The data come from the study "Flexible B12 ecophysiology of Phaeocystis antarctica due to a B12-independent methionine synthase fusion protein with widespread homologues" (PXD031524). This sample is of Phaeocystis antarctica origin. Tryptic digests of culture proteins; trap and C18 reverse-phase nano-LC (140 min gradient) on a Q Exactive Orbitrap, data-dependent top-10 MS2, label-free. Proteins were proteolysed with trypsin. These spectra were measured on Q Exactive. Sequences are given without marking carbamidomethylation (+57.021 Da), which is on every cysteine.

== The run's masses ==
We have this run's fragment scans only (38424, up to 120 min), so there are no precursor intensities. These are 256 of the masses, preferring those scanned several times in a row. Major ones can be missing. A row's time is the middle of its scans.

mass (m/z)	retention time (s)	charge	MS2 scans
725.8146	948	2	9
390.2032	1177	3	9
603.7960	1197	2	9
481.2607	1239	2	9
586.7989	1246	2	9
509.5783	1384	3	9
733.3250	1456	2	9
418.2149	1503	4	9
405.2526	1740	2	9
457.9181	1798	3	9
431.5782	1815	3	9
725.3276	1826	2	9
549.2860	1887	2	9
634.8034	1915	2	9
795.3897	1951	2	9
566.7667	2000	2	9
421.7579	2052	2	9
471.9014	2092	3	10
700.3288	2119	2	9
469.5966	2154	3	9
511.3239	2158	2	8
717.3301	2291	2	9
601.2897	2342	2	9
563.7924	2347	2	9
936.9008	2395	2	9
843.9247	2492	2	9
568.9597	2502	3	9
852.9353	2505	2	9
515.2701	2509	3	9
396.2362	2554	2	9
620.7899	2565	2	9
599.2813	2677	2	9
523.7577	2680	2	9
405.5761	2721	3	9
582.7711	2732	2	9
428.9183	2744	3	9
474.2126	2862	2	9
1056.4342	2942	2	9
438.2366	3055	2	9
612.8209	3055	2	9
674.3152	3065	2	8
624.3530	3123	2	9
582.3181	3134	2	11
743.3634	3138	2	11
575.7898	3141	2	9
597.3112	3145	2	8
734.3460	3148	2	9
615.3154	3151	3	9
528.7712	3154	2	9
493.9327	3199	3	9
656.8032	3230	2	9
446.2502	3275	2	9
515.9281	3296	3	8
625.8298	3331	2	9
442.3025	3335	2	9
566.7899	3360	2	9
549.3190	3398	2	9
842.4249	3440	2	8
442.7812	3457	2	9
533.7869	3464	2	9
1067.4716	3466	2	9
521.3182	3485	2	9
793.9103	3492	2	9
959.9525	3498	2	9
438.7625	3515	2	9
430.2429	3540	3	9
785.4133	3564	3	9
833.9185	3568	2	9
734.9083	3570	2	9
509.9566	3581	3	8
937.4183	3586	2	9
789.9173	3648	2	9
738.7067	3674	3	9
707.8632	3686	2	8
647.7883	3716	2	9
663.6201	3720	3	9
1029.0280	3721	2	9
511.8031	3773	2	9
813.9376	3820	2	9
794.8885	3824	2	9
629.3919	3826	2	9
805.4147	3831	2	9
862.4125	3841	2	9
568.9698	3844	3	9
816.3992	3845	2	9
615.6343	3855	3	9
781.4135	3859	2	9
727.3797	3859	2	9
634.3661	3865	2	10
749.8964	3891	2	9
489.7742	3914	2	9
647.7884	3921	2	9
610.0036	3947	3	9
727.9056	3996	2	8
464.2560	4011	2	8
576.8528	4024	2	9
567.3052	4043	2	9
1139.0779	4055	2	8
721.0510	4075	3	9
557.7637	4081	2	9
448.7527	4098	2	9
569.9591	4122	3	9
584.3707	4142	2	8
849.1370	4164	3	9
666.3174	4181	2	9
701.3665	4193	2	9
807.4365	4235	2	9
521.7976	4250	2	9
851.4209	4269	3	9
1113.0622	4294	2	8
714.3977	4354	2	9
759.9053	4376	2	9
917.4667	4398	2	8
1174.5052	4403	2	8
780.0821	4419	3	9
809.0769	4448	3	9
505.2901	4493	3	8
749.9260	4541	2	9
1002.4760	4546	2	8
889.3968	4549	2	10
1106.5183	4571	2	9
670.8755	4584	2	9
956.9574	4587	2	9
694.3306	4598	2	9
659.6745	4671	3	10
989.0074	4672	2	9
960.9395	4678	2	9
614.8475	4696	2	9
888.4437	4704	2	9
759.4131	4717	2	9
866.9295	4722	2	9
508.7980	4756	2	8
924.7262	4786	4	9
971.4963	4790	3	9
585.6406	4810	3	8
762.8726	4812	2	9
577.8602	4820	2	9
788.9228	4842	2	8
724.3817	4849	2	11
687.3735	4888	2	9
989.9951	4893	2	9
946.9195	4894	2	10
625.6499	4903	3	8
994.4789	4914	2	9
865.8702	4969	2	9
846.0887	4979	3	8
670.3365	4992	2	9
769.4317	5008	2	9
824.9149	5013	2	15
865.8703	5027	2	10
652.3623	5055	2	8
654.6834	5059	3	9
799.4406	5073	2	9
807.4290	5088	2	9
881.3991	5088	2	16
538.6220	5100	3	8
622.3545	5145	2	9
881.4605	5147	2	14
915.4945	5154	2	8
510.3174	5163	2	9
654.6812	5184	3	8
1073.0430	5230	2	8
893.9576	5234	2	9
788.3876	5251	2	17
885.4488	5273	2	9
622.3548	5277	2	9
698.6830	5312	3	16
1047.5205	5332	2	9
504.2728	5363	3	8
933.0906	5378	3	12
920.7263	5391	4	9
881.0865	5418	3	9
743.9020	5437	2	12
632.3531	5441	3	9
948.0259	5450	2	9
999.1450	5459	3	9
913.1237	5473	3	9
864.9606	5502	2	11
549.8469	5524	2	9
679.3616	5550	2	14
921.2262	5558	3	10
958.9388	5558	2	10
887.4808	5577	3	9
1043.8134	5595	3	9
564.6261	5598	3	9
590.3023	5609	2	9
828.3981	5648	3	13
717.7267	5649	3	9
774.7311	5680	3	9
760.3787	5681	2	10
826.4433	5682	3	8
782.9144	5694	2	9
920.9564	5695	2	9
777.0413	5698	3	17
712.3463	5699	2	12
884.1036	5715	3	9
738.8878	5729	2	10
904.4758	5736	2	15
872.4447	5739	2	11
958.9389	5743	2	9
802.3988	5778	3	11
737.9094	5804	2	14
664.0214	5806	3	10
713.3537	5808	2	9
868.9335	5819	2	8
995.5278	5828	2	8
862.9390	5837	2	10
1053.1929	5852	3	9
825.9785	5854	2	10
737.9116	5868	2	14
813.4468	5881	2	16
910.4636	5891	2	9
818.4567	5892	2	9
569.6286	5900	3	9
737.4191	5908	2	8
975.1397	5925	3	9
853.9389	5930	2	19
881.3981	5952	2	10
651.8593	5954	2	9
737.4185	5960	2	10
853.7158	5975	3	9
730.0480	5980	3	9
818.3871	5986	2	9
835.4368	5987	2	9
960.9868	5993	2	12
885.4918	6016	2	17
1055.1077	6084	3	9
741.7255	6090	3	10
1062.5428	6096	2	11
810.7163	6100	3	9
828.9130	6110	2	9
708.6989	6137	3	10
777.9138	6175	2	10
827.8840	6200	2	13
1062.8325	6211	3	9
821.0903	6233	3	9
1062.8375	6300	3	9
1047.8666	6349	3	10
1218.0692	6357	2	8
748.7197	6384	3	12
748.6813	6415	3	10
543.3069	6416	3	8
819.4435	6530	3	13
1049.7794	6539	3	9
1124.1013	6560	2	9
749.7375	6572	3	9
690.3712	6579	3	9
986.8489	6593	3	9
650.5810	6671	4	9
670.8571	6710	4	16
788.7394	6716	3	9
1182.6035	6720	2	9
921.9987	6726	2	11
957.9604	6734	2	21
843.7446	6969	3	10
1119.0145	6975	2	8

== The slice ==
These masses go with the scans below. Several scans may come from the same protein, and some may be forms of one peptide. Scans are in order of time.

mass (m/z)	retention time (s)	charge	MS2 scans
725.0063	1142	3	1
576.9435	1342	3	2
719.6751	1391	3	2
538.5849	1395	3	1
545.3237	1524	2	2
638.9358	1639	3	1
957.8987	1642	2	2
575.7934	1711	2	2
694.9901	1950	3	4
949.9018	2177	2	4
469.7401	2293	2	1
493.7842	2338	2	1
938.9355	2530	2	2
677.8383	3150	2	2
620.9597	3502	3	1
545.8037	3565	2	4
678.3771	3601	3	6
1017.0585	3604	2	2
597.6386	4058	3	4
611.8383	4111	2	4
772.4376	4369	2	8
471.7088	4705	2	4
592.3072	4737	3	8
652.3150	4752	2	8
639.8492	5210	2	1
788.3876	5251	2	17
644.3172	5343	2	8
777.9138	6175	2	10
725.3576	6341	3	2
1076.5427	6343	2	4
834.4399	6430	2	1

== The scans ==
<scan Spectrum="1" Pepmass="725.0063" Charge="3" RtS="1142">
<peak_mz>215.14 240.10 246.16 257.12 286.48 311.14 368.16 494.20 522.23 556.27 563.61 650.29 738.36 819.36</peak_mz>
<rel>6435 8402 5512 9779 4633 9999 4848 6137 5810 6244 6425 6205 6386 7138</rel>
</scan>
Candidate peptides: {"QQAEVQAQQQQQQQEM(ox)AR": "90%"}
From: GYF domain-containing protein (PANT1444_LOCUS14090, A0A7S0EWD5)
Peaks accounted for: 246.16 is y2 +AR; 522.23 is y4 +EM(ox); 650.29 is y5 +Q; 257.12 is b2 +QQ; 556.27 is b5 +AEV; 240.10 is b2-NH3; 311.14 is b3-NH3

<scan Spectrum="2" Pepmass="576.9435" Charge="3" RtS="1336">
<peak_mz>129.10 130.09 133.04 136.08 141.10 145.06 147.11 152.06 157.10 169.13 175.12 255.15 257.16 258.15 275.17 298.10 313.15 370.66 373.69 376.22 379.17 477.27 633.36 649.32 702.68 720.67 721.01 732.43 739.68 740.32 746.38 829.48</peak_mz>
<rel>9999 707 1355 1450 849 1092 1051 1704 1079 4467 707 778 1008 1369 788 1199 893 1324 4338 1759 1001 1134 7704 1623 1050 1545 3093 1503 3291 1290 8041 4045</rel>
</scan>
Candidate peptides: {"ICHTNNCPVGVTTQK": "99%"}
From: Glutamate synthase domain-containing protein (PANT1444_LOCUS3180, A0A7S0HEX5)
Peaks accounted for: 147.11 is y1 +K; 275.17 is y2 +Q; 376.22 is y3 +T; 477.27 is y4 +T; 633.36 is y6 +GV; 732.43 is y7 +V; 829.48 is y8 +P; 740.32 is b6; 370.66 is b6(2+); 129.10 is y1-H2O; 130.09 is y1-NH3; 257.16 is y2-H2O; 258.15 is y2-NH3; 133.04 is imm. C(cam)

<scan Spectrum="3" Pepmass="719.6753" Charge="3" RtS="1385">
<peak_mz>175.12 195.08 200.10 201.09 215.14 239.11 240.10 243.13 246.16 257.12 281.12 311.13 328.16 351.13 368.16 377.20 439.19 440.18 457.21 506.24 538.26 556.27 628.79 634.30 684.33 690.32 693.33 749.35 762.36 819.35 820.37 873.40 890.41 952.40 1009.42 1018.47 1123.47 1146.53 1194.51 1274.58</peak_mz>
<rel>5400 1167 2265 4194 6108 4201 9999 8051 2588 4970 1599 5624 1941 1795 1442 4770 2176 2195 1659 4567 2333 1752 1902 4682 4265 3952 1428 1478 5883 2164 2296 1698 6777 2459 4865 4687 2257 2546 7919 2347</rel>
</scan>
Relative to scan 1, the neutral mass is about 15.99 Da lighter. The peaks in common include that scan's b2, b5 and y2. Shifted by that mass: scan 1's y4 to 506.24, y5 to 634.30.
Candidate peptides: {"QQAEVQAQQQQQQQEMAR": "99%"}
From: GYF domain-containing protein (PANT1444_LOCUS14090, A0A7S0EWD5)
Peaks accounted for: 175.12 is y1 +R; 246.16 is y2 +A; 377.20 is y3 +M; 506.24 is y4 +E; 634.30 is y5 +Q; 762.36 is y6 +Q; 890.41 is y7 +Q; 1018.47 is y8 +Q; 1146.53 is y9 +Q; 1274.58 is y10 +Q; 257.12 is b2 +QQ; 328.16 is b3 +A; 457.21 is b4 +E; 556.27 is b5 +V; 684.33 is b6 +Q; 873.40 is y7-NH3; 628.79 is y10-H2O(2+); 239.11 is b2-H2O; 240.10 is b2-NH3; 311.13 is b3-NH3; 439.19 is b4-H2O; 440.18 is b4-NH3; 538.26 is b5-H2O; 200.10 is internal QA; 201.09 is internal AE

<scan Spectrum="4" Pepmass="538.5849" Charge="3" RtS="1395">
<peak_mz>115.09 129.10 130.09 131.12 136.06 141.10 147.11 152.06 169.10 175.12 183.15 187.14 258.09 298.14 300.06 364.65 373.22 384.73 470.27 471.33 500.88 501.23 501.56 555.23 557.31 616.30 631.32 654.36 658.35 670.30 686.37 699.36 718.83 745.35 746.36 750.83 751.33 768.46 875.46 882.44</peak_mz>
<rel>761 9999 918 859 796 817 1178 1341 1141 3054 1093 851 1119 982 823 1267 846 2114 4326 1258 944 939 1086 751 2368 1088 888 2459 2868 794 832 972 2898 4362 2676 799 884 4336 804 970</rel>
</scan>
Candidate peptides: {"IPCM(ox)VDHSTSPPTR": "99%"}
From: Glutathione transferase (PANT1444_LOCUS20269, A0A7S0I470)
Peaks accounted for: 175.12 is y1 +R; 373.22 is y3 +PT; 470.27 is y4 +P; 557.31 is y5 +S; 658.35 is y6 +T; 882.44 is y8 +HS; 750.83 is y13(2+); 718.83 is y13-CH4SO(2+); 183.15 is a2; 751.33 is y13(2+) 13C

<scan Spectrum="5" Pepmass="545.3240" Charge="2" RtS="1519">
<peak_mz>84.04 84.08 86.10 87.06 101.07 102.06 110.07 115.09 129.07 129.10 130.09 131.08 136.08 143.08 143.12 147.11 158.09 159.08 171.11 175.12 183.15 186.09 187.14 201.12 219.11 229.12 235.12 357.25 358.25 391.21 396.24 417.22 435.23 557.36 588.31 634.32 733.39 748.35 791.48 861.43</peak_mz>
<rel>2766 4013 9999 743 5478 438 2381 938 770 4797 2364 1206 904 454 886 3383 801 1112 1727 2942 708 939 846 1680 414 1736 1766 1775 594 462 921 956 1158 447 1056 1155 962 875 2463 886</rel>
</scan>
Candidate peptides: {"IGQPHTVPIK": "99%"}
From: Small ribosomal subunit protein uS5 (PANT1444_LOCUS16169, A0A7S0F1S5)
Peaks accounted for: 147.11 is y1 +K; 357.25 is y3 +PI; 557.36 is y5 +TV; 791.48 is y7 +PH; 396.24 is y7(2+); 171.11 is b2 +IG; 129.10 is y1-H2O; 130.09 is y1-NH3; 143.12 is a2; 435.23 is internal PHTV; 84.04 is imm. Q-NH3; 84.08 is imm. K-NH3; 86.10 is imm. L/I; 101.07 is imm. Q; 110.07 is imm. H

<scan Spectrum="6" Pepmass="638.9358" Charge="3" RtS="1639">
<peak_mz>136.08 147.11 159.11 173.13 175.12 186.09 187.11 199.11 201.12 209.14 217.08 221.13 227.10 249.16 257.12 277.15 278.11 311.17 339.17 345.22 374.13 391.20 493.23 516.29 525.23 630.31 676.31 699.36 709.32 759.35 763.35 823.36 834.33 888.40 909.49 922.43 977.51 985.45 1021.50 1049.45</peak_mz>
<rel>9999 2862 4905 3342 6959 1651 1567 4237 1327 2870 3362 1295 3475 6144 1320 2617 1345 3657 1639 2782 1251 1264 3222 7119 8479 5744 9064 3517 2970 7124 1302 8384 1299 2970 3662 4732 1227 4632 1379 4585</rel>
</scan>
Candidate peptides: {"IYNSDGSEPEM(ox)CGNGIR": "99%"}
From: diaminopimelate epimerase (PANT1444_LOCUS12399, A0A7S0ETS4)
Peaks accounted for: 175.12 is y1 +R; 345.22 is y3 +GI; 516.29 is y5 +GN; 676.31 is y6 +C; 823.36 is y7 +M(ox); 1049.45 is y9 +PE; 525.23 is y9(2+); 277.15 is b2 +IY; 391.20 is b3 +N; 759.35 is y7-CH4SO; 888.40 is y8-CH4SO; 985.45 is y9-CH4SO; 493.23 is y9-CH4SO(2+); 249.16 is a2; 199.11 is internal EP-CO; 217.08 is internal SE; 227.10 is internal EP; 278.11 is internal YN; 374.13 is internal PEM(ox); 136.08 is imm. Y

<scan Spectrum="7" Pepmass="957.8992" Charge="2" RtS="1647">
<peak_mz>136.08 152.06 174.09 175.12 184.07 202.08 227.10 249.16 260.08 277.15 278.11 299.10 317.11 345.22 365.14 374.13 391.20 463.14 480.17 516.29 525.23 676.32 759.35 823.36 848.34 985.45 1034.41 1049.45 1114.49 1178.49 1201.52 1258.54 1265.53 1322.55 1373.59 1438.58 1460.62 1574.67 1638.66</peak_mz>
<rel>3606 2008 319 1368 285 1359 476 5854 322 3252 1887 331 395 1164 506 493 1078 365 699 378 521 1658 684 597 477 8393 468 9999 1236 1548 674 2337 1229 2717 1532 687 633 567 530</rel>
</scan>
The same neutral mass as scan 6, at another charge and at about the same time. The peaks in common include scan 6's b3, y1, y3, y5, y6, y7, y9 and y9(2+).
Candidate peptides: {"IYNSDGSEPEM(ox)CGNGIR": "99%"}
From: diaminopimelate epimerase (PANT1444_LOCUS12399, A0A7S0ETS4)
Peaks accounted for: 175.12 is y1 +R; 345.22 is y3 +GI; 516.29 is y5 +GN; 676.32 is y6 +C; 823.36 is y7 +M(ox); 1049.45 is y9 +PE; 525.23 is y9(2+); 1178.49 is y10 +E; 1265.53 is y11 +S; 1322.55 is y12 +G; 1638.66 is y15 +NSD; 277.15 is b2 +IY; 391.20 is b3 +N; 759.35 is y7-CH4SO; 985.45 is y9-CH4SO; 1114.49 is y10-CH4SO; 1201.52 is y11-CH4SO; 1258.54 is y12-CH4SO; 848.34 is b8-H2O; 249.16 is a2; 174.09 is internal NS-CO; 184.07 is internal NS-H2O; 202.08 is internal NS; 227.10 is internal EP; 278.11 is internal YN; 299.10 is internal NSD-H2O; 317.11 is internal NSD; 365.14 is internal YNS; 374.13 is internal NSDG; 480.17 is internal YNSD; 136.08 is imm. Y

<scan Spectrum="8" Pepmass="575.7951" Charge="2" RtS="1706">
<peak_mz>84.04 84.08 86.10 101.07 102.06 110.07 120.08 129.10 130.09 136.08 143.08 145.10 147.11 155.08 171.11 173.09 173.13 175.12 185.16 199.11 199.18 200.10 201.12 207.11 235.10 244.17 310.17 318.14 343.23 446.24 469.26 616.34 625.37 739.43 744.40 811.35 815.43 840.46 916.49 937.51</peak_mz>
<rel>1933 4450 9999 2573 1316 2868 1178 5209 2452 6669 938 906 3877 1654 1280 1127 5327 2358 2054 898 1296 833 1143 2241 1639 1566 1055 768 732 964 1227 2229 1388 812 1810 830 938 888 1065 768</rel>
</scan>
Candidate peptides: {"YATAQGLAAER": "99%"}
From: Uncharacterized protein (PANT1444_LOCUS10495, A0A7S0EN16)
Peaks accounted for: 175.12 is y1 +R; 446.24 is y4 +AAE; 616.34 is y6 +GL; 744.40 is y7 +Q; 815.43 is y8 +A; 916.49 is y9 +T; 235.10 is b2 +YA; 318.14 is b3-H2O; 207.11 is a2; 84.04 is imm. E-H2O; 86.10 is imm. L/I; 101.07 is imm. Q; 102.06 is imm. E; 136.08 is imm. Y

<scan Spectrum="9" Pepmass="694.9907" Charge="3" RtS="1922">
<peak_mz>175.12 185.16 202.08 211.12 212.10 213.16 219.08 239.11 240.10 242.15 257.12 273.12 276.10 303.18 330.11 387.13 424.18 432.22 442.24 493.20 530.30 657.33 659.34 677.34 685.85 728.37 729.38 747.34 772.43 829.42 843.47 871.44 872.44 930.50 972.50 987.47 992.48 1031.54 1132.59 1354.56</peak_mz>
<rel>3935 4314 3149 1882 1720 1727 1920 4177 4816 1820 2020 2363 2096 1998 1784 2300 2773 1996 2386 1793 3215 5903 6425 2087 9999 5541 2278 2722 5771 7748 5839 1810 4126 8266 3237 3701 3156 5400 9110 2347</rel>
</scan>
Candidate peptides: {"VLQM(ox)AGISDCYTASQGHTK": "90%"}
From: Small ribosomal subunit protein uS5 (PANT1444_LOCUS16169, A0A7S0F1S5)
Peaks accounted for: 442.24 is y4; 657.33 is y6 +SQ; 728.37 is y7 +A; 829.42 is y8 +T; 992.48 is y9 +Y; 1354.56 is y12 +SDC; 213.16 is b2 +VL; 185.16 is a2; 242.15 is internal AGI; 273.12 is internal SQG; 276.10 is internal M(ox)AG

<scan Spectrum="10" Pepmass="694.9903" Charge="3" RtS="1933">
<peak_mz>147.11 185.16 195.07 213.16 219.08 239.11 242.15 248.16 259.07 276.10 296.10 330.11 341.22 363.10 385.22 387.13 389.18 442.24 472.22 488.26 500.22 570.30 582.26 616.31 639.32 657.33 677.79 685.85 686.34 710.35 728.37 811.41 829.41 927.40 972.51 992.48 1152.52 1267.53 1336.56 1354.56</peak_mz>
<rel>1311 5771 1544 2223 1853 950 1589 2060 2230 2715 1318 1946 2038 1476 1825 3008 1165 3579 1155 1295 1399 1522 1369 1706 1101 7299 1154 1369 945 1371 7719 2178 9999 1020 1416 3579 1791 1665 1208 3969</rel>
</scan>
Same precursor as scan 9 and at about the same time. Shared peaks include scan 9's b2, y4, y6, y7, y8, y9 and y12.
Candidate peptides: {"VLQM(ox)AGISDCYTASQGHTK": "99%"}
From: Small ribosomal subunit protein uS5 (PANT1444_LOCUS16169, A0A7S0F1S5)
Peaks accounted for: 147.11 is y1 +K; 248.16 is y2 +T; 385.22 is y3 +H; 442.24 is y4 +G; 570.30 is y5 +Q; 657.33 is y6 +S; 728.37 is y7 +A; 829.41 is y8 +T; 992.48 is y9 +Y; 1152.52 is y10 +C; 1267.53 is y11 +D; 1354.56 is y12 +S; 677.79 is y12(2+); 213.16 is b2 +VL; 341.22 is b3 +Q; 488.26 is b4 +M(ox); 616.31 is b6 +AG; 639.32 is y6-H2O; 710.35 is y7-H2O; 811.41 is y8-H2O; 1336.56 is y12-H2O; 185.16 is a2; 219.08 is internal M(ox)A; 239.11 is internal HT; 242.15 is internal LQ; 276.10 is internal QM(ox); 363.10 is internal SDC; 389.18 is internal LQM(ox)

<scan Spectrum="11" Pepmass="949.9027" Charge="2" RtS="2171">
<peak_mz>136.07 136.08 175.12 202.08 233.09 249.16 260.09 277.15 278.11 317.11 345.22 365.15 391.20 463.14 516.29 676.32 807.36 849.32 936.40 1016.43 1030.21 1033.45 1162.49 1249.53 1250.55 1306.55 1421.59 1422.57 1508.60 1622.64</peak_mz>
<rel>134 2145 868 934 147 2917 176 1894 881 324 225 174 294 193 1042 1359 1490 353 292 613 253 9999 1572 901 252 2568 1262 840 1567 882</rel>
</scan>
Relative to scan 7, this peptide measures about 15.99 Da lighter. Shared peaks include that scan's b2, b3, y1, y3, y5 and y6. Moved by the same mass: that scan's y7 to 807.36, y9 to 1033.45, y10 to 1162.49, y11 to 1249.53, y12 to 1306.55.
Candidate peptides: {"IYNSDGSEPEMCGNGIR": "99%"}
From: diaminopimelate epimerase (PANT1444_LOCUS12399, A0A7S0ETS4)
Peaks accounted for: 175.12 is y1 +R; 345.22 is y3 +GI; 516.29 is y5 +GN; 676.32 is y6 +C; 807.36 is y7 +M; 936.40 is y8 +E; 1033.45 is y9 +P; 1162.49 is y10 +E; 1249.53 is y11 +S; 1306.55 is y12 +G; 1508.60 is y14 +SD; 1622.64 is y15 +N; 277.15 is b2 +IY; 391.20 is b3 +N; 1016.43 is y9-NH3; 849.32 is b8-NH3; 249.16 is a2; 202.08 is internal NS; 260.09 is internal SDG; 278.11 is internal YN; 317.11 is internal NSD; 365.15 is internal YNS; 463.14 is internal MCGN; 136.08 is imm. Y

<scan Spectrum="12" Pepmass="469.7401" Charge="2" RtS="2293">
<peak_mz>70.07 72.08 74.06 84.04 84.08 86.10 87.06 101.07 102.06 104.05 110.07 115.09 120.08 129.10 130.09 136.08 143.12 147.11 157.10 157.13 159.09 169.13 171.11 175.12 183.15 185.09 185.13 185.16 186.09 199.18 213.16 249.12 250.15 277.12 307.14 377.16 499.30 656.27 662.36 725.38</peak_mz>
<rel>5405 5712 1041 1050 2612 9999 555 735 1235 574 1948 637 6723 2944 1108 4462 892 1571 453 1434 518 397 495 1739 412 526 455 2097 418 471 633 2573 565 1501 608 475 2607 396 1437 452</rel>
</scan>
Candidate peptides: {"FEYPINR": "90%"}
From: Glutathione transferase (PANT1444_LOCUS20269, A0A7S0I470)
Peaks accounted for: 175.12 is y1 +R; 499.30 is y4 +PIN; 250.15 is y4(2+); 662.36 is y5 +Y; 277.12 is b2 +FE; 249.12 is a2; 70.07 is imm. P; 84.04 is imm. E-H2O; 86.10 is imm. L/I; 87.06 is imm. N; 102.06 is imm. E; 120.08 is imm. F; 136.08 is imm. Y

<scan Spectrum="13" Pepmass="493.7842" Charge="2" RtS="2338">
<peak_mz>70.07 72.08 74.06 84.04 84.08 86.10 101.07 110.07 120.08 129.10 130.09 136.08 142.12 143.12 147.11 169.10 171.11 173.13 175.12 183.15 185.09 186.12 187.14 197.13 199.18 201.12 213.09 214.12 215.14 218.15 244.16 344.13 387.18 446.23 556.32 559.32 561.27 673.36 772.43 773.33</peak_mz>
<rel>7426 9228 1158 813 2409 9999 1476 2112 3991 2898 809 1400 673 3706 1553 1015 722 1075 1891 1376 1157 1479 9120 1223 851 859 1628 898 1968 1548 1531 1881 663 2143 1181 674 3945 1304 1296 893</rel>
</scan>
Candidate peptides: {"ITVNLPSSR": "99%"}
From: Uncharacterized protein (PANT1444_LOCUS20475, A0A7S0I4J6)
Peaks accounted for: 175.12 is y1 +R; 446.23 is y4 +PSS; 559.32 is y5 +L; 673.36 is y6 +N; 772.43 is y7 +V; 215.14 is b2 +IT; 197.13 is b2-H2O; 187.14 is a2; 173.13 is internal TV-CO; 185.09 is internal PS; 186.12 is internal VN-CO; 201.12 is internal TV; 214.12 is internal VN; 70.07 is imm. P; 72.08 is imm. V; 74.06 is imm. T; 86.10 is imm. L/I

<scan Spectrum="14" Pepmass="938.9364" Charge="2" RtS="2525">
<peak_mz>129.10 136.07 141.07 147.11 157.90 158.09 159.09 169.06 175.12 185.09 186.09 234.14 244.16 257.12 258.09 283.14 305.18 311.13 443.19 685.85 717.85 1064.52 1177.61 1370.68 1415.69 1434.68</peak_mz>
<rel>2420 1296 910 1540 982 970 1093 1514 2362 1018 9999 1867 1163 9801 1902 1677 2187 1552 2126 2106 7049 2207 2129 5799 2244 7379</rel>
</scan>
Candidate peptides: {"ANAADPCLFM(ox)SQHLASK": "99%"}
From: phosphopyruvate hydratase (PANT1444_LOCUS16980, A0A7S0F5S4)
Peaks accounted for: 147.11 is y1 +K; 234.14 is y2 +S; 305.18 is y3 +A; 1064.52 is y9; 1177.61 is y10 +L; 1434.68 is y12 +PC; 717.85 is y12(2+); 186.09 is b2 +AN; 257.12 is b3 +A; 443.19 is b5 +AD; 129.10 is y1-H2O; 1370.68 is y12-CH4SO; 685.85 is y12-CH4SO(2+); 169.06 is b2-NH3; 311.13 is b4-NH3; 158.09 is a2; 258.09 is internal PC

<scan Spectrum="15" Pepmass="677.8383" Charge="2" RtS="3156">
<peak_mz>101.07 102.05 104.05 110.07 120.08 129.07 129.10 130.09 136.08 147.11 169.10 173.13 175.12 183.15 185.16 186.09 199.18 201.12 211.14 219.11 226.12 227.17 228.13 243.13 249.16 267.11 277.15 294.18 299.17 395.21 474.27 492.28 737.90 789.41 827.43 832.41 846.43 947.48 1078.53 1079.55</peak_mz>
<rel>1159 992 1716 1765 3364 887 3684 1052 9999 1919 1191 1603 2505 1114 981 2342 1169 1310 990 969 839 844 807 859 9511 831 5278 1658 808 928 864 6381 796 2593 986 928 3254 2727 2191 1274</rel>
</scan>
Candidate peptides: {"IYMTGPAEPTFK": "99%"}
From: diaminopimelate epimerase (PANT1444_LOCUS12399, A0A7S0ETS4)
Peaks accounted for: 147.11 is y1 +K; 294.18 is y2 +F; 492.28 is y4 +PT; 789.41 is y7 +PAE; 395.21 is y7(2+); 846.43 is y8 +G; 947.48 is y9 +T; 1078.53 is y10 +M; 277.15 is b2 +IY; 129.10 is y1-H2O; 130.09 is y1-NH3; 474.27 is y4-H2O; 249.16 is a2; 169.10 is internal PA; 226.12 is internal GPA; 102.05 is imm. E; 104.05 is imm. M; 120.08 is imm. F; 136.08 is imm. Y

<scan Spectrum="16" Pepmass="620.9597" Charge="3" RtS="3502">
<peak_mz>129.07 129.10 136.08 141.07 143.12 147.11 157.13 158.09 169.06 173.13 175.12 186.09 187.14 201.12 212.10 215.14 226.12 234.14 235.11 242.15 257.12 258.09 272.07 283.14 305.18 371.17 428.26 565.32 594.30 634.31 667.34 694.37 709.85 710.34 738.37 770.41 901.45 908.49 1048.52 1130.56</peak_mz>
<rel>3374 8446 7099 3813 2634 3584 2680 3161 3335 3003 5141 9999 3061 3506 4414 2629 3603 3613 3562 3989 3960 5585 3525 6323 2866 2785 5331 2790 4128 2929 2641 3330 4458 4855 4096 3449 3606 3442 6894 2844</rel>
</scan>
Relative to scan 14, the neutral mass is about 16.00 Da lighter. The peaks in common include scan 14's b2, b3, y1, y2 and y3. Shifted by that mass, divided by the ion's charge: that scan's y9 to 1048.52, y12(2+) to 709.85.
Candidate peptides: {"ANAADPCLFMSQHLASK": "99%"}
From: phosphopyruvate hydratase (PANT1444_LOCUS16980, A0A7S0F5S4)
Peaks accounted for: 147.11 is y1 +K; 234.14 is y2 +S; 305.18 is y3 +A; 770.41 is y7; 901.45 is y8 +M; 1048.52 is y9 +F; 709.85 is y12(2+) +PCL; 186.09 is b2 +AN; 257.12 is b3 +A; 129.10 is y1-H2O; 201.12 is y4-NH3(2+); 169.06 is b2-NH3; 158.09 is a2; 371.17 is internal PCL; 710.34 is y12(2+) 13C

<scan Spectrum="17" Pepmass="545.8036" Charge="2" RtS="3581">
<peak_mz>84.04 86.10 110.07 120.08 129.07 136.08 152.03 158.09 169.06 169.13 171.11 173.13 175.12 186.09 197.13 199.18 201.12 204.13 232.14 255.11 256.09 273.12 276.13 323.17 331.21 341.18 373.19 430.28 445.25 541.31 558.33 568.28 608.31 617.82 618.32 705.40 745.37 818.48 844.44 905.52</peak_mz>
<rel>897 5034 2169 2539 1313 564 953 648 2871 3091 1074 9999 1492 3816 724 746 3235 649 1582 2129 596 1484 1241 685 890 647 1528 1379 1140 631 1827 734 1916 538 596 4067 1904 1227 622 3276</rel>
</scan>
Candidate peptides: {"GQSLFQVVGR": "99%"}
From: Large ribosomal subunit protein eL20 domain-containing protein (PANT1444_LOCUS13721, A0A7S0HMV8)
Peaks accounted for: 175.12 is y1 +R; 232.14 is y2 +G; 331.21 is y3 +V; 430.28 is y4 +V; 558.33 is y5 +Q; 705.40 is y6 +F; 818.48 is y7 +L; 905.52 is y8 +S; 186.09 is b2 +GQ; 273.12 is b3 +S; 541.31 is y5-NH3; 169.06 is b2-NH3; 255.11 is b3-H2O; 256.09 is b3-NH3; 158.09 is a2; 276.13 is internal FQ; 84.04 is imm. Q-NH3; 86.10 is imm. L/I; 120.08 is imm. F
Likely interfering peptide: SITPVGSFVHYGNVR, charge 3, m/z 544.95; its peaks: 201.12 is b2; 445.25 is y4; 608.31 is y5; 745.37 is y6; 844.44 is y7

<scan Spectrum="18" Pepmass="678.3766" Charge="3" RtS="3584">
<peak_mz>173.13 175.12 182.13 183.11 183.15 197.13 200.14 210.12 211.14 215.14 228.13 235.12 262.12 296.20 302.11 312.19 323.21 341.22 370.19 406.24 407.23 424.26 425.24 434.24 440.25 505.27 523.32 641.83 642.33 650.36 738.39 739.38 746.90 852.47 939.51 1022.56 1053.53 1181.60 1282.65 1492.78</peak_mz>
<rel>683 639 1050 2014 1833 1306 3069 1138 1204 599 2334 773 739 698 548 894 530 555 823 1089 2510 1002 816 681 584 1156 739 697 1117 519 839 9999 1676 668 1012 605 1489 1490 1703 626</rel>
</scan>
Candidate peptides: {"QVITVPLTGANSIPHATTGR": "99%"}
From: Small ribosomal subunit protein uS5c (rps5, G9FI76)
Peaks accounted for: 175.12 is y1 +R; 434.24 is y4 +TTG; 505.27 is y5 +A; 642.33 is y6 +H; 739.38 is y7 +P; 370.19 is y7(2+); 852.47 is y8 +I; 939.51 is y9 +S; 1053.53 is y10 +N; 1181.60 is y12 +GA; 1282.65 is y13 +T; 641.83 is y13(2+); 1492.78 is y15 +PL; 746.90 is y15(2+); 228.13 is b2 +QV; 341.22 is b3 +I; 738.39 is y15-NH3(2+); 210.12 is b2-H2O; 323.21 is b3-H2O; 424.26 is b4-H2O; 425.24 is b4-NH3; 523.32 is b5-H2O; 200.14 is a2; 183.15 is internal PL-CO; 197.13 is internal VP; 211.14 is internal PL; 215.14 is internal IT; 235.12 is internal PH; 312.19 is internal PLT; 440.25 is internal PLTGA

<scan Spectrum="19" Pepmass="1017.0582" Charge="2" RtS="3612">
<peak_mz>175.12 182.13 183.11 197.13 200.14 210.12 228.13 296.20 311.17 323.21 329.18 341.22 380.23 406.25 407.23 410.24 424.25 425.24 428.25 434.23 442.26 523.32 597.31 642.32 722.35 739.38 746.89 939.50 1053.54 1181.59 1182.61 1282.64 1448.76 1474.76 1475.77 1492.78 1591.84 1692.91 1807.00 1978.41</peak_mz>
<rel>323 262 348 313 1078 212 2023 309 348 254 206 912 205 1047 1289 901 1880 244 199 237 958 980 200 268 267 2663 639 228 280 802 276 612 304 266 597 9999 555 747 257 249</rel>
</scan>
Same neutral mass as scan 18, at another charge and at about the same time. Recurring here: that scan's y6, y7, y9, y10, y12, y13, y15 and y15(2+).
Candidate peptides: {"QVITVPLTGANSIPHATTGR": "99%"}
From: Small ribosomal subunit protein uS5c (rps5, G9FI76)
Peaks accounted for: 175.12 is y1 +R; 434.23 is y4 +TTG; 642.32 is y6 +HA; 739.38 is y7 +P; 939.50 is y9 +SI; 1053.54 is y10 +N; 1181.59 is y12 +GA; 1282.64 is y13 +T; 1492.78 is y15 +PL; 746.89 is y15(2+); 1591.84 is y16 +V; 1692.91 is y17 +T; 228.13 is b2 +QV; 341.22 is b3 +I; 442.26 is b4 +T; 722.35 is y7-NH3; 1474.76 is y15-H2O; 1475.77 is y15-NH3; 210.12 is b2-H2O; 323.21 is b3-H2O; 424.25 is b4-H2O; 523.32 is b5-H2O; 200.14 is a2; 197.13 is internal VP

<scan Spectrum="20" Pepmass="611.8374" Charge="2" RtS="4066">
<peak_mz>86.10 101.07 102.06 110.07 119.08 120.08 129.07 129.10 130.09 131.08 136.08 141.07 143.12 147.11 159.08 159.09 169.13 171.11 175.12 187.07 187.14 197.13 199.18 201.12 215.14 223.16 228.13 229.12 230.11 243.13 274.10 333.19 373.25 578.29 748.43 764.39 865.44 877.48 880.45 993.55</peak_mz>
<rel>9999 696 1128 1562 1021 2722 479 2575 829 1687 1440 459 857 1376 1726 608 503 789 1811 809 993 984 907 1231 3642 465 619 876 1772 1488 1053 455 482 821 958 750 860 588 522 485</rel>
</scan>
Candidate peptides: {"ELLTSVTGSWK picked at isotope +2": "90%"}
From: Peroxisomal membrane protein MPV17 (PANT1444_LOCUS20023, A0A6T7UAW2)
Peaks accounted for: 147.11 is y1 +K; 333.19 is y2 +W; 578.29 is y5 +TGS; 764.39 is y7 +SV; 865.44 is y8 +T; 243.13 is b2 +EL; 129.10 is y1-H2O; 130.09 is y1-NH3; 102.06 is a1; 215.14 is a2; 131.08 is internal TG-CO; 141.07 is internal TG-H2O; 159.08 is internal TG; 201.12 is internal VT; 86.10 is imm. L/I; 159.09 is imm. W

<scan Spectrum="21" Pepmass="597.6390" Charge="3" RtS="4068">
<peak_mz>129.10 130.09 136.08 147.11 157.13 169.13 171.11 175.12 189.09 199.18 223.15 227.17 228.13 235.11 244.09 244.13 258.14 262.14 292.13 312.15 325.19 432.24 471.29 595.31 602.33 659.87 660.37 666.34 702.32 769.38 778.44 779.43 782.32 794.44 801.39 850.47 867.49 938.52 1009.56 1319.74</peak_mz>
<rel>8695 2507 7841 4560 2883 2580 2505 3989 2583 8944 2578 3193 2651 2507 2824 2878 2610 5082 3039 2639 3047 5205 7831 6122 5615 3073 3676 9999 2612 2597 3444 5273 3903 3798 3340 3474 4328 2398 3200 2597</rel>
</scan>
Candidate peptides: {"DTIKDEVM(ox)QIMPVQK": "90%"}
From: Small ribosomal subunit protein uS5 (PANT1444_LOCUS16169, A0A7S0F1S5)
Peaks accounted for: 147.11 is y1 +K; 471.29 is y4 +PVQ; 602.33 is y5 +M; 702.32 is b6; 801.39 is b7 +V; 129.10 is y1-H2O; 130.09 is y1-NH3; 258.14 is y2-NH3; 312.15 is b3-H2O; 189.09 is a2; 325.19 is internal PVQ

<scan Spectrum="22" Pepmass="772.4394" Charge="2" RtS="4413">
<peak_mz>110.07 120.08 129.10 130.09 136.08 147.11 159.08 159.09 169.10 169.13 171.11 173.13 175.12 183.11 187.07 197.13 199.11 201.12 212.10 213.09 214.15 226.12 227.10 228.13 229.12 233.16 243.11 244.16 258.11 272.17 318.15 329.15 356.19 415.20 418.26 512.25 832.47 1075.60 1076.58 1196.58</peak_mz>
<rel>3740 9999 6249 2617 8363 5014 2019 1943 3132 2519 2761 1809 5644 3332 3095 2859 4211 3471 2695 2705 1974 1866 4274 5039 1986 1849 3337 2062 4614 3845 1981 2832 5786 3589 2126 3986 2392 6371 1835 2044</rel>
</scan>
Candidate peptides: {"LNQIGSVTEAITAVK": "90%"}
From: phosphopyruvate hydratase (PANT1444_LOCUS16980, A0A7S0F5S4)
Peaks accounted for: 147.11 is y1 +K; 418.26 is y4 +TAV; 832.47 is y8; 1075.60 is y11 +GSV; 228.13 is b2 +LN; 356.19 is b3 +Q; 129.10 is y1-H2O; 130.09 is y1-NH3

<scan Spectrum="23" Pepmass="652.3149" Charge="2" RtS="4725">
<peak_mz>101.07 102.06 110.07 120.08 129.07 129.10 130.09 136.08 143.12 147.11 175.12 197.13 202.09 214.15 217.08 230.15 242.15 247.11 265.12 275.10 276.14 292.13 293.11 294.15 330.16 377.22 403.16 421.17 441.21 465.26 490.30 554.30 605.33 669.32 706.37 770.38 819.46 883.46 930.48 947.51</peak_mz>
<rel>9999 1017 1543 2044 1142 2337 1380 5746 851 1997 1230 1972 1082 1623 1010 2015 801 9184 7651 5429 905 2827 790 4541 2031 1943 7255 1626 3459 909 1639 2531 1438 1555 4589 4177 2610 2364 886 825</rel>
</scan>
Candidate peptides: {"EYQITDLFM(ox)K": "99%"}
From: Small ribosomal subunit protein uS5 (PANT1444_LOCUS16169, A0A7S0F1S5)
Peaks accounted for: 147.11 is y1 +K; 294.15 is y2 +M(ox); 441.21 is y3 +F; 554.30 is y4 +L; 669.32 is y5 +D; 770.38 is y6 +T; 883.46 is y7 +I; 293.11 is b2 +EY; 421.17 is b3 +Q; 129.10 is y1-H2O; 130.09 is y1-NH3; 230.15 is y2-CH4SO; 276.14 is y2-H2O; 377.22 is y3-CH4SO; 490.30 is y4-CH4SO; 605.33 is y5-CH4SO; 706.37 is y6-CH4SO; 819.46 is y7-CH4SO; 947.51 is y8-CH4SO; 275.10 is b2-H2O; 403.16 is b3-H2O; 102.06 is a1; 265.12 is a2; 214.15 is internal QI-CO; 217.08 is internal TD; 242.15 is internal QI; 292.13 is internal YQ; 330.16 is internal ITD; 101.07 is imm. Q; 120.08 is imm. F; 136.08 is imm. Y

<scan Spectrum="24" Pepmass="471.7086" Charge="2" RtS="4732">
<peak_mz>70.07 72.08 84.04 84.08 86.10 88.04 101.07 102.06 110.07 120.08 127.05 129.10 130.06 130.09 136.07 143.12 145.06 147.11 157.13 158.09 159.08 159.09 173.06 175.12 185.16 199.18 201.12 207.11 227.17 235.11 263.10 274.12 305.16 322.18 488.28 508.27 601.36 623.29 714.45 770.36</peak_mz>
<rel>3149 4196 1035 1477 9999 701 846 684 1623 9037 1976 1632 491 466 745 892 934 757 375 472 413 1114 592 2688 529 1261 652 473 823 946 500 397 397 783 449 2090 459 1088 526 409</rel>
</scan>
Candidate peptides: {"GDFDWFR": "99%"}
From: Peroxisomal membrane protein MPV17 (PANT1444_LOCUS20023, A0A6T7UAW2)
Peaks accounted for: 175.12 is y1 +R; 322.18 is y2 +F; 508.27 is y3 +W; 623.29 is y4 +D; 770.36 is y5 +F; 173.06 is b2 +GD; 158.09 is y1-NH3; 305.16 is y2-NH3; 145.06 is a2; 88.04 is imm. D; 120.08 is imm. F; 159.09 is imm. W

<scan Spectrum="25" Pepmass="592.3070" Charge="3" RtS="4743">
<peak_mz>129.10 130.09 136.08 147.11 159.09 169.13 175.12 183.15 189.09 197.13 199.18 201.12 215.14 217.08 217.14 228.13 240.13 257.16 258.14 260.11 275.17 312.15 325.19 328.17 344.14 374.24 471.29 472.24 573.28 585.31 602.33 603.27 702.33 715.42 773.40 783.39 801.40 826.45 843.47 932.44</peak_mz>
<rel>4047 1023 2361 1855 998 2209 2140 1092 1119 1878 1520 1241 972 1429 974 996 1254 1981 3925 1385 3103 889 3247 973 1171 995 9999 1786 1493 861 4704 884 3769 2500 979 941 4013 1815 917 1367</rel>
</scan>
Relative to scan 21, this peptide measures about 16.00 Da lighter. Recurring here: scan 21's b6, b7, y1, y4 and y5.
Candidate peptides: {"DTIKDEVMQIMPVQK": "99%"}
From: Small ribosomal subunit protein uS5 (PANT1444_LOCUS16169, A0A7S0F1S5)
Peaks accounted for: 147.11 is y1 +K; 275.17 is y2 +Q; 374.24 is y3 +V; 471.29 is y4 +P; 602.33 is y5 +M; 715.42 is y6 +I; 843.47 is y7 +Q; 217.08 is b2 +DT; 573.28 is b5 +IKD; 702.33 is b6 +E; 801.40 is b7 +V; 932.44 is b8 +M; 129.10 is y1-H2O; 130.09 is y1-NH3; 257.16 is y2-H2O; 258.14 is y2-NH3; 826.45 is y7-NH3; 312.15 is b3-H2O; 783.39 is b7-H2O; 189.09 is a2; 773.40 is a7; 169.13 is internal PV-CO; 197.13 is internal PV; 215.14 is internal TI; 228.13 is internal VQ; 260.11 is internal MQ; 325.19 is internal PVQ; 328.17 is internal MPV; 344.14 is internal DEV; 472.24 is internal KDEV

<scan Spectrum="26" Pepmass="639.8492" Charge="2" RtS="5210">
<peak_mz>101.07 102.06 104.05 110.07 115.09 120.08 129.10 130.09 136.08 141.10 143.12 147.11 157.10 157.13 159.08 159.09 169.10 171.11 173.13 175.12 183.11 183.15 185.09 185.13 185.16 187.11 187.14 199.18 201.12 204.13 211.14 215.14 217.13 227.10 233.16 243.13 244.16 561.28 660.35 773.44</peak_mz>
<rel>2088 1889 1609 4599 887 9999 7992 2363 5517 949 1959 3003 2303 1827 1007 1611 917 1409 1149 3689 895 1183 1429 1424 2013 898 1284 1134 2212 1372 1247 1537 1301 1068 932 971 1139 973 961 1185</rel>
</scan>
Candidate peptides: {"GVTTFLVDELGK": "99%"}
From: Uncharacterized protein (PANT1444_LOCUS12383, A0A7S0ESR9)
Peaks accounted for: 147.11 is y1 +K; 204.13 is y2 +G; 561.28 is y5 +DEL; 660.35 is y6 +V; 773.44 is y7 +L; 157.10 is b2 +GV; 130.09 is y1-NH3; 187.11 is y2-NH3; 129.10 is a2; 102.06 is imm. E; 120.08 is imm. F

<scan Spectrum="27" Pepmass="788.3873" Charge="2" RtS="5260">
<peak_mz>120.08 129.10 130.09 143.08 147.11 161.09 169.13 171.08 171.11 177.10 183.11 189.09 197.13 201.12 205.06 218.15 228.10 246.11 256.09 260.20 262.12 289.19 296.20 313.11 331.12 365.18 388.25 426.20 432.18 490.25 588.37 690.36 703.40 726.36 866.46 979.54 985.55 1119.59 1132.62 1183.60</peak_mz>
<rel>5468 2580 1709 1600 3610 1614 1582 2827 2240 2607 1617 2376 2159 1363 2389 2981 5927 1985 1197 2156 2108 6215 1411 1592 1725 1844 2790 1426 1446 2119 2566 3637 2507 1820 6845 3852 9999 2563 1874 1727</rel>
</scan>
Candidate peptides: none found

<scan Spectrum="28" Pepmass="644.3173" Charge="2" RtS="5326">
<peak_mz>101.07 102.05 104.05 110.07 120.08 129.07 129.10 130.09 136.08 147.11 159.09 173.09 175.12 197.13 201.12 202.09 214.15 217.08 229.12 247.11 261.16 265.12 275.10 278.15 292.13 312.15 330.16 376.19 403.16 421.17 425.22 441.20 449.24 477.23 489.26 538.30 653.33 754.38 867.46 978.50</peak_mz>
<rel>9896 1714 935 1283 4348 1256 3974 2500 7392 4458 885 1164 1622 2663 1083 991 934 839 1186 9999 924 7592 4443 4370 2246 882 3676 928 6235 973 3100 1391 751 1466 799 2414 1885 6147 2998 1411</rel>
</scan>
Relative to scan 23, the neutral mass is about 16.00 Da lighter. The peaks in common include scan 23's b3 and y1. Shifted by that mass: scan 23's y2 to 278.15, y3 to 425.22, y4 to 538.30, y5 to 653.33, y6 to 754.38.
Candidate peptides: {"EYQITDLFMK": "99%"}
From: Small ribosomal subunit protein uS5 (PANT1444_LOCUS16169, A0A7S0F1S5)
Peaks accounted for: 147.11 is y1 +K; 278.15 is y2 +M; 425.22 is y3 +F; 538.30 is y4 +L; 653.33 is y5 +D; 754.38 is y6 +T; 867.46 is y7 +I; 421.17 is b3 +EYQ; 129.10 is y1-H2O; 130.09 is y1-NH3; 978.50 is y8-NH3; 489.26 is y8-H2O(2+); 275.10 is b2-H2O; 403.16 is b3-H2O; 102.05 is a1; 265.12 is a2; 201.12 is internal DL-CO; 217.08 is internal TD; 229.12 is internal DL; 261.16 is internal LF; 292.13 is internal YQ; 312.15 is internal ITD-H2O; 330.16 is internal ITD; 376.19 is internal DLF; 477.23 is internal TDLF; 101.07 is imm. Q; 104.05 is imm. M; 120.08 is imm. F; 136.08 is imm. Y

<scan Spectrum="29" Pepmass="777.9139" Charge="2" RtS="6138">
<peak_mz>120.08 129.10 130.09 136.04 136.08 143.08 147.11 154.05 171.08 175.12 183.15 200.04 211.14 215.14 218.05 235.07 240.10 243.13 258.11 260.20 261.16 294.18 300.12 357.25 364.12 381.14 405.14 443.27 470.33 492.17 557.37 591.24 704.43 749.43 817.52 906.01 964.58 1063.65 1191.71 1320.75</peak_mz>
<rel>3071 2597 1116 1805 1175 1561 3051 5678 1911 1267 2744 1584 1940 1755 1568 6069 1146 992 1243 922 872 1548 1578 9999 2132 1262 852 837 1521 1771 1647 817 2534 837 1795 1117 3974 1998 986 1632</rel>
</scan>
Candidate peptides: {"SM(ox)EQVFLFSLPIK": "99%"}
From: Small ribosomal subunit protein uS5 (PANT1444_LOCUS16169, A0A7S0F1S5)
Peaks accounted for: 147.11 is y1 +K; 260.20 is y2 +I; 357.25 is y3 +P; 470.33 is y4 +L; 557.37 is y5 +S; 704.43 is y6 +F; 817.52 is y7 +L; 964.58 is y8 +F; 1063.65 is y9 +V; 1191.71 is y10 +Q; 1320.75 is y11 +E; 235.07 is b2 +SM(ox); 364.12 is b3 +E; 492.17 is b4 +Q; 591.24 is b5 +V; 129.10 is y1-H2O; 130.09 is y1-NH3; 171.08 is b2-CH4SO; 300.12 is b3-CH4SO; 183.15 is internal LP-CO; 211.14 is internal LP; 240.10 is internal EQ-H2O; 258.11 is internal EQ; 261.16 is internal FL; 405.14 is internal M(ox)EQ; 120.08 is imm. F

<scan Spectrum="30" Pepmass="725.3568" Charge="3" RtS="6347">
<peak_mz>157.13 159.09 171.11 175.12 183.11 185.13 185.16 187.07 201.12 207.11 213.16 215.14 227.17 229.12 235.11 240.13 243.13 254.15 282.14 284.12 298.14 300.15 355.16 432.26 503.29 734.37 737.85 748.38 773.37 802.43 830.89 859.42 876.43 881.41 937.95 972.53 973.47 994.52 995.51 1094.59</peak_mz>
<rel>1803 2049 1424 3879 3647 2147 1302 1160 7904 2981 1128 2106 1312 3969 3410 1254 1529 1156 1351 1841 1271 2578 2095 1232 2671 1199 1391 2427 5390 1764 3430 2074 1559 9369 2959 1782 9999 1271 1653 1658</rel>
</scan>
Candidate peptides: not identified

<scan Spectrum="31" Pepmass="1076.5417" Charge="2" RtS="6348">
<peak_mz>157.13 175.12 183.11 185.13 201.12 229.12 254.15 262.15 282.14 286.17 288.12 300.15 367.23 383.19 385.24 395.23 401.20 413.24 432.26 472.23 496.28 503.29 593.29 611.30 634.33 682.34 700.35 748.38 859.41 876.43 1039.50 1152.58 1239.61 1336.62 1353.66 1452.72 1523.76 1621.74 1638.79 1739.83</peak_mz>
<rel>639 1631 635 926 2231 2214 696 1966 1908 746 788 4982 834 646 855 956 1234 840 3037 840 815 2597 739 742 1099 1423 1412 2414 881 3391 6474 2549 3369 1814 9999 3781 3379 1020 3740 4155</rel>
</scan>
Candidate peptides: {"EVALTDAVNSLYQNMAGLSR": "99%"}
From: Large ribosomal subunit protein eL20 domain-containing protein (PANT1444_LOCUS13721, A0A7S0HMV8)
Peaks accounted for: 175.12 is y1 +R; 262.15 is y2 +S; 432.26 is y4 +GL; 503.29 is y5 +A; 634.33 is y6 +M; 748.38 is y7 +N; 876.43 is y8 +Q; 1039.50 is y9 +Y; 1152.58 is y10 +L; 1239.61 is y11 +S; 1353.66 is y12 +N; 1452.72 is y13 +V; 1523.76 is y14 +A; 1638.79 is y15 +D; 1739.83 is y16 +T; 229.12 is b2 +EV; 300.15 is b3 +A; 413.24 is b4 +L; 700.35 is b7 +TDA; 859.41 is y8-NH3; 1336.62 is y12-NH3; 282.14 is b3-H2O; 395.23 is b4-H2O; 496.28 is b5-H2O; 611.30 is b6-H2O; 682.34 is b7-H2O; 201.12 is a2; 385.24 is a4; 157.13 is internal AL-CO; 185.13 is internal AL; 286.17 is internal ALT; 288.12 is internal TDA; 401.20 is internal ALTD

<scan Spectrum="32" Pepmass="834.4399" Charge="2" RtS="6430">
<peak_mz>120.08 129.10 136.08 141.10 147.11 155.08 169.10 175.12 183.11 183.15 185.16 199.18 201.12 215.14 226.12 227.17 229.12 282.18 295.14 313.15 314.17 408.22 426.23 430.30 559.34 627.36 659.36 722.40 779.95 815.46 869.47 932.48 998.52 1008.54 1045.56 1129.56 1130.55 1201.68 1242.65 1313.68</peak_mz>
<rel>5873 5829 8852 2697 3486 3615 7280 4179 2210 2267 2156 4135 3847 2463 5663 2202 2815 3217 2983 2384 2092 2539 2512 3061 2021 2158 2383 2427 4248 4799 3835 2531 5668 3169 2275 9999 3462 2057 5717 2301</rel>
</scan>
Candidate peptides: {"LSGPALMEFYEGLIK": "99%"}
From: phosphopyruvate hydratase (PANT1444_LOCUS16980, A0A7S0F5S4)
Peaks accounted for: 147.11 is y1 +K; 430.30 is y4 +GLI; 559.34 is y5 +E; 722.40 is y6 +Y; 869.47 is y7 +F; 998.52 is y8 +E; 1129.56 is y9 +M; 1242.65 is y10 +L; 1313.68 is y11 +A; 201.12 is b2 +LS; 426.23 is b5 +GPA; 129.10 is y1-H2O; 183.11 is b2-H2O; 408.22 is b5-H2O; 141.10 is internal PA-CO; 155.08 is internal GP; 169.10 is internal PA; 199.18 is internal LI-CO; 226.12 is internal GPA; 227.17 is internal LI; 282.18 is internal PAL; 313.15 is internal SGPA; 120.08 is imm. F; 136.08 is imm. Y

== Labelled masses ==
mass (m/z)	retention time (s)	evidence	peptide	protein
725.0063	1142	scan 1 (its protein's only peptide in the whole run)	QQAEVQAQQQQQQQEM(ox)AR	GYF domain-containing protein (A0A7S0EWD5) (rests on one peptide)
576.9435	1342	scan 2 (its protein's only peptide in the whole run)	ICHTNNCPVGVTTQK	Glutamate synthase domain-containing protein (A0A7S0HEX5) (rests on one peptide)
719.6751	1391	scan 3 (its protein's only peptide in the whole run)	QQAEVQAQQQQQQQEMAR	GYF domain-containing protein (A0A7S0EWD5) (rests on one peptide)
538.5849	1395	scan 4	IPCM(ox)VDHSTSPPTR	Glutathione transferase (A0A7S0I470)
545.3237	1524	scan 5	IGQPHTVPIK	Small ribosomal subunit protein uS5 (A0A7S0F1S5)
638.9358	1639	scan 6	IYNSDGSEPEM(ox)CGNGIR	diaminopimelate epimerase (A0A7S0ETS4)
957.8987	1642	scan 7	IYNSDGSEPEM(ox)CGNGIR	diaminopimelate epimerase (A0A7S0ETS4)
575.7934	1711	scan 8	YATAQGLAAER	Uncharacterized protein (A0A7S0EN16)
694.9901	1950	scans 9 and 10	VLQM(ox)AGISDCYTASQGHTK	Small ribosomal subunit protein uS5 (A0A7S0F1S5)
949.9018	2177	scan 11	IYNSDGSEPEMCGNGIR	diaminopimelate epimerase (A0A7S0ETS4)
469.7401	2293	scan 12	FEYPINR	Glutathione transferase (A0A7S0I470)
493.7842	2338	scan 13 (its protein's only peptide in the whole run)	ITVNLPSSR	Uncharacterized protein (A0A7S0I4J6) (rests on one peptide)
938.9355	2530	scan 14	ANAADPCLFM(ox)SQHLASK	phosphopyruvate hydratase (A0A7S0F5S4)
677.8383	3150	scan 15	IYMTGPAEPTFK	diaminopimelate epimerase (A0A7S0ETS4)
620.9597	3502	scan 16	ANAADPCLFMSQHLASK	phosphopyruvate hydratase (A0A7S0F5S4)
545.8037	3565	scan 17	GQSLFQVVGR	Large ribosomal subunit protein eL20 domain-containing protein (A0A7S0HMV8)
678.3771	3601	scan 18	QVITVPLTGANSIPHATTGR	rps5
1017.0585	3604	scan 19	QVITVPLTGANSIPHATTGR	rps5
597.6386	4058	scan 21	DTIKDEVM(ox)QIMPVQK	Small ribosomal subunit protein uS5 (A0A7S0F1S5)
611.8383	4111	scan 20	ELLTSVTGSWK picked at isotope +2	Peroxisomal membrane protein MPV17 (A0A6T7UAW2)
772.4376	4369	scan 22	LNQIGSVTEAITAVK	phosphopyruvate hydratase (A0A7S0F5S4)
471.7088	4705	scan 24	GDFDWFR	Peroxisomal membrane protein MPV17 (A0A6T7UAW2)
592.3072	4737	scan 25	DTIKDEVMQIMPVQK	Small ribosomal subunit protein uS5 (A0A7S0F1S5)
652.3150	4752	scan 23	EYQITDLFM(ox)K	Small ribosomal subunit protein uS5 (A0A7S0F1S5)
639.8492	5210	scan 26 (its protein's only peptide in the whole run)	GVTTFLVDELGK	Uncharacterized protein (A0A7S0ESR9) (rests on one peptide)
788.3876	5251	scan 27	unknown	-
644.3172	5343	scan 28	EYQITDLFMK	Small ribosomal subunit protein uS5 (A0A7S0F1S5)
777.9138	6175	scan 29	SM(ox)EQVFLFSLPIK	Small ribosomal subunit protein uS5 (A0A7S0F1S5)
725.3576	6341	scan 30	unknown	-
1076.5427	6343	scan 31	EVALTDAVNSLYQNMAGLSR	Large ribosomal subunit protein eL20 domain-containing protein (A0A7S0HMV8)
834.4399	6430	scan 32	LSGPALMEFYEGLIK	phosphopyruvate hydratase (A0A7S0F5S4)

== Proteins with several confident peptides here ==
- Scans 4 and 12: 2 peptides of Glutathione transferase (PANT1444_LOCUS20269, A0A7S0I470). These scans cover residues 131-144 and 203-209 of its 329 residues.
- Scans 5, 9, 10, 21, 23, 25, 28 and 29: 5 peptides of Small ribosomal subunit protein uS5 (PANT1444_LOCUS16169, A0A7S0F1S5). These scans cover residues 55-92, 152-161 and 191-209 of its 269 residues.
- Scans 6, 7, 11 and 15: 2 peptides of diaminopimelate epimerase (PANT1444_LOCUS12399, A0A7S0ETS4). These scans cover residues 82-98 and 286-297 of its 303 residues.
- Scans 14, 16, 22 and 32: 3 peptides of phosphopyruvate hydratase (PANT1444_LOCUS16980, A0A7S0F5S4). These scans cover residues 46-62, 342-356 and 417-431 of its 451 residues.
- Scans 17 and 31: 2 peptides of Large ribosomal subunit protein eL20 domain-containing protein (PANT1444_LOCUS13721, A0A7S0HMV8). These scans cover residues 24-33 and 121-140 of its 201 residues.
- Scans 20 and 24: 2 peptides of Peroxisomal membrane protein MPV17 (PANT1444_LOCUS20023, A0A6T7UAW2). These scans cover residues 160-166 and 242-252 of its 292 residues.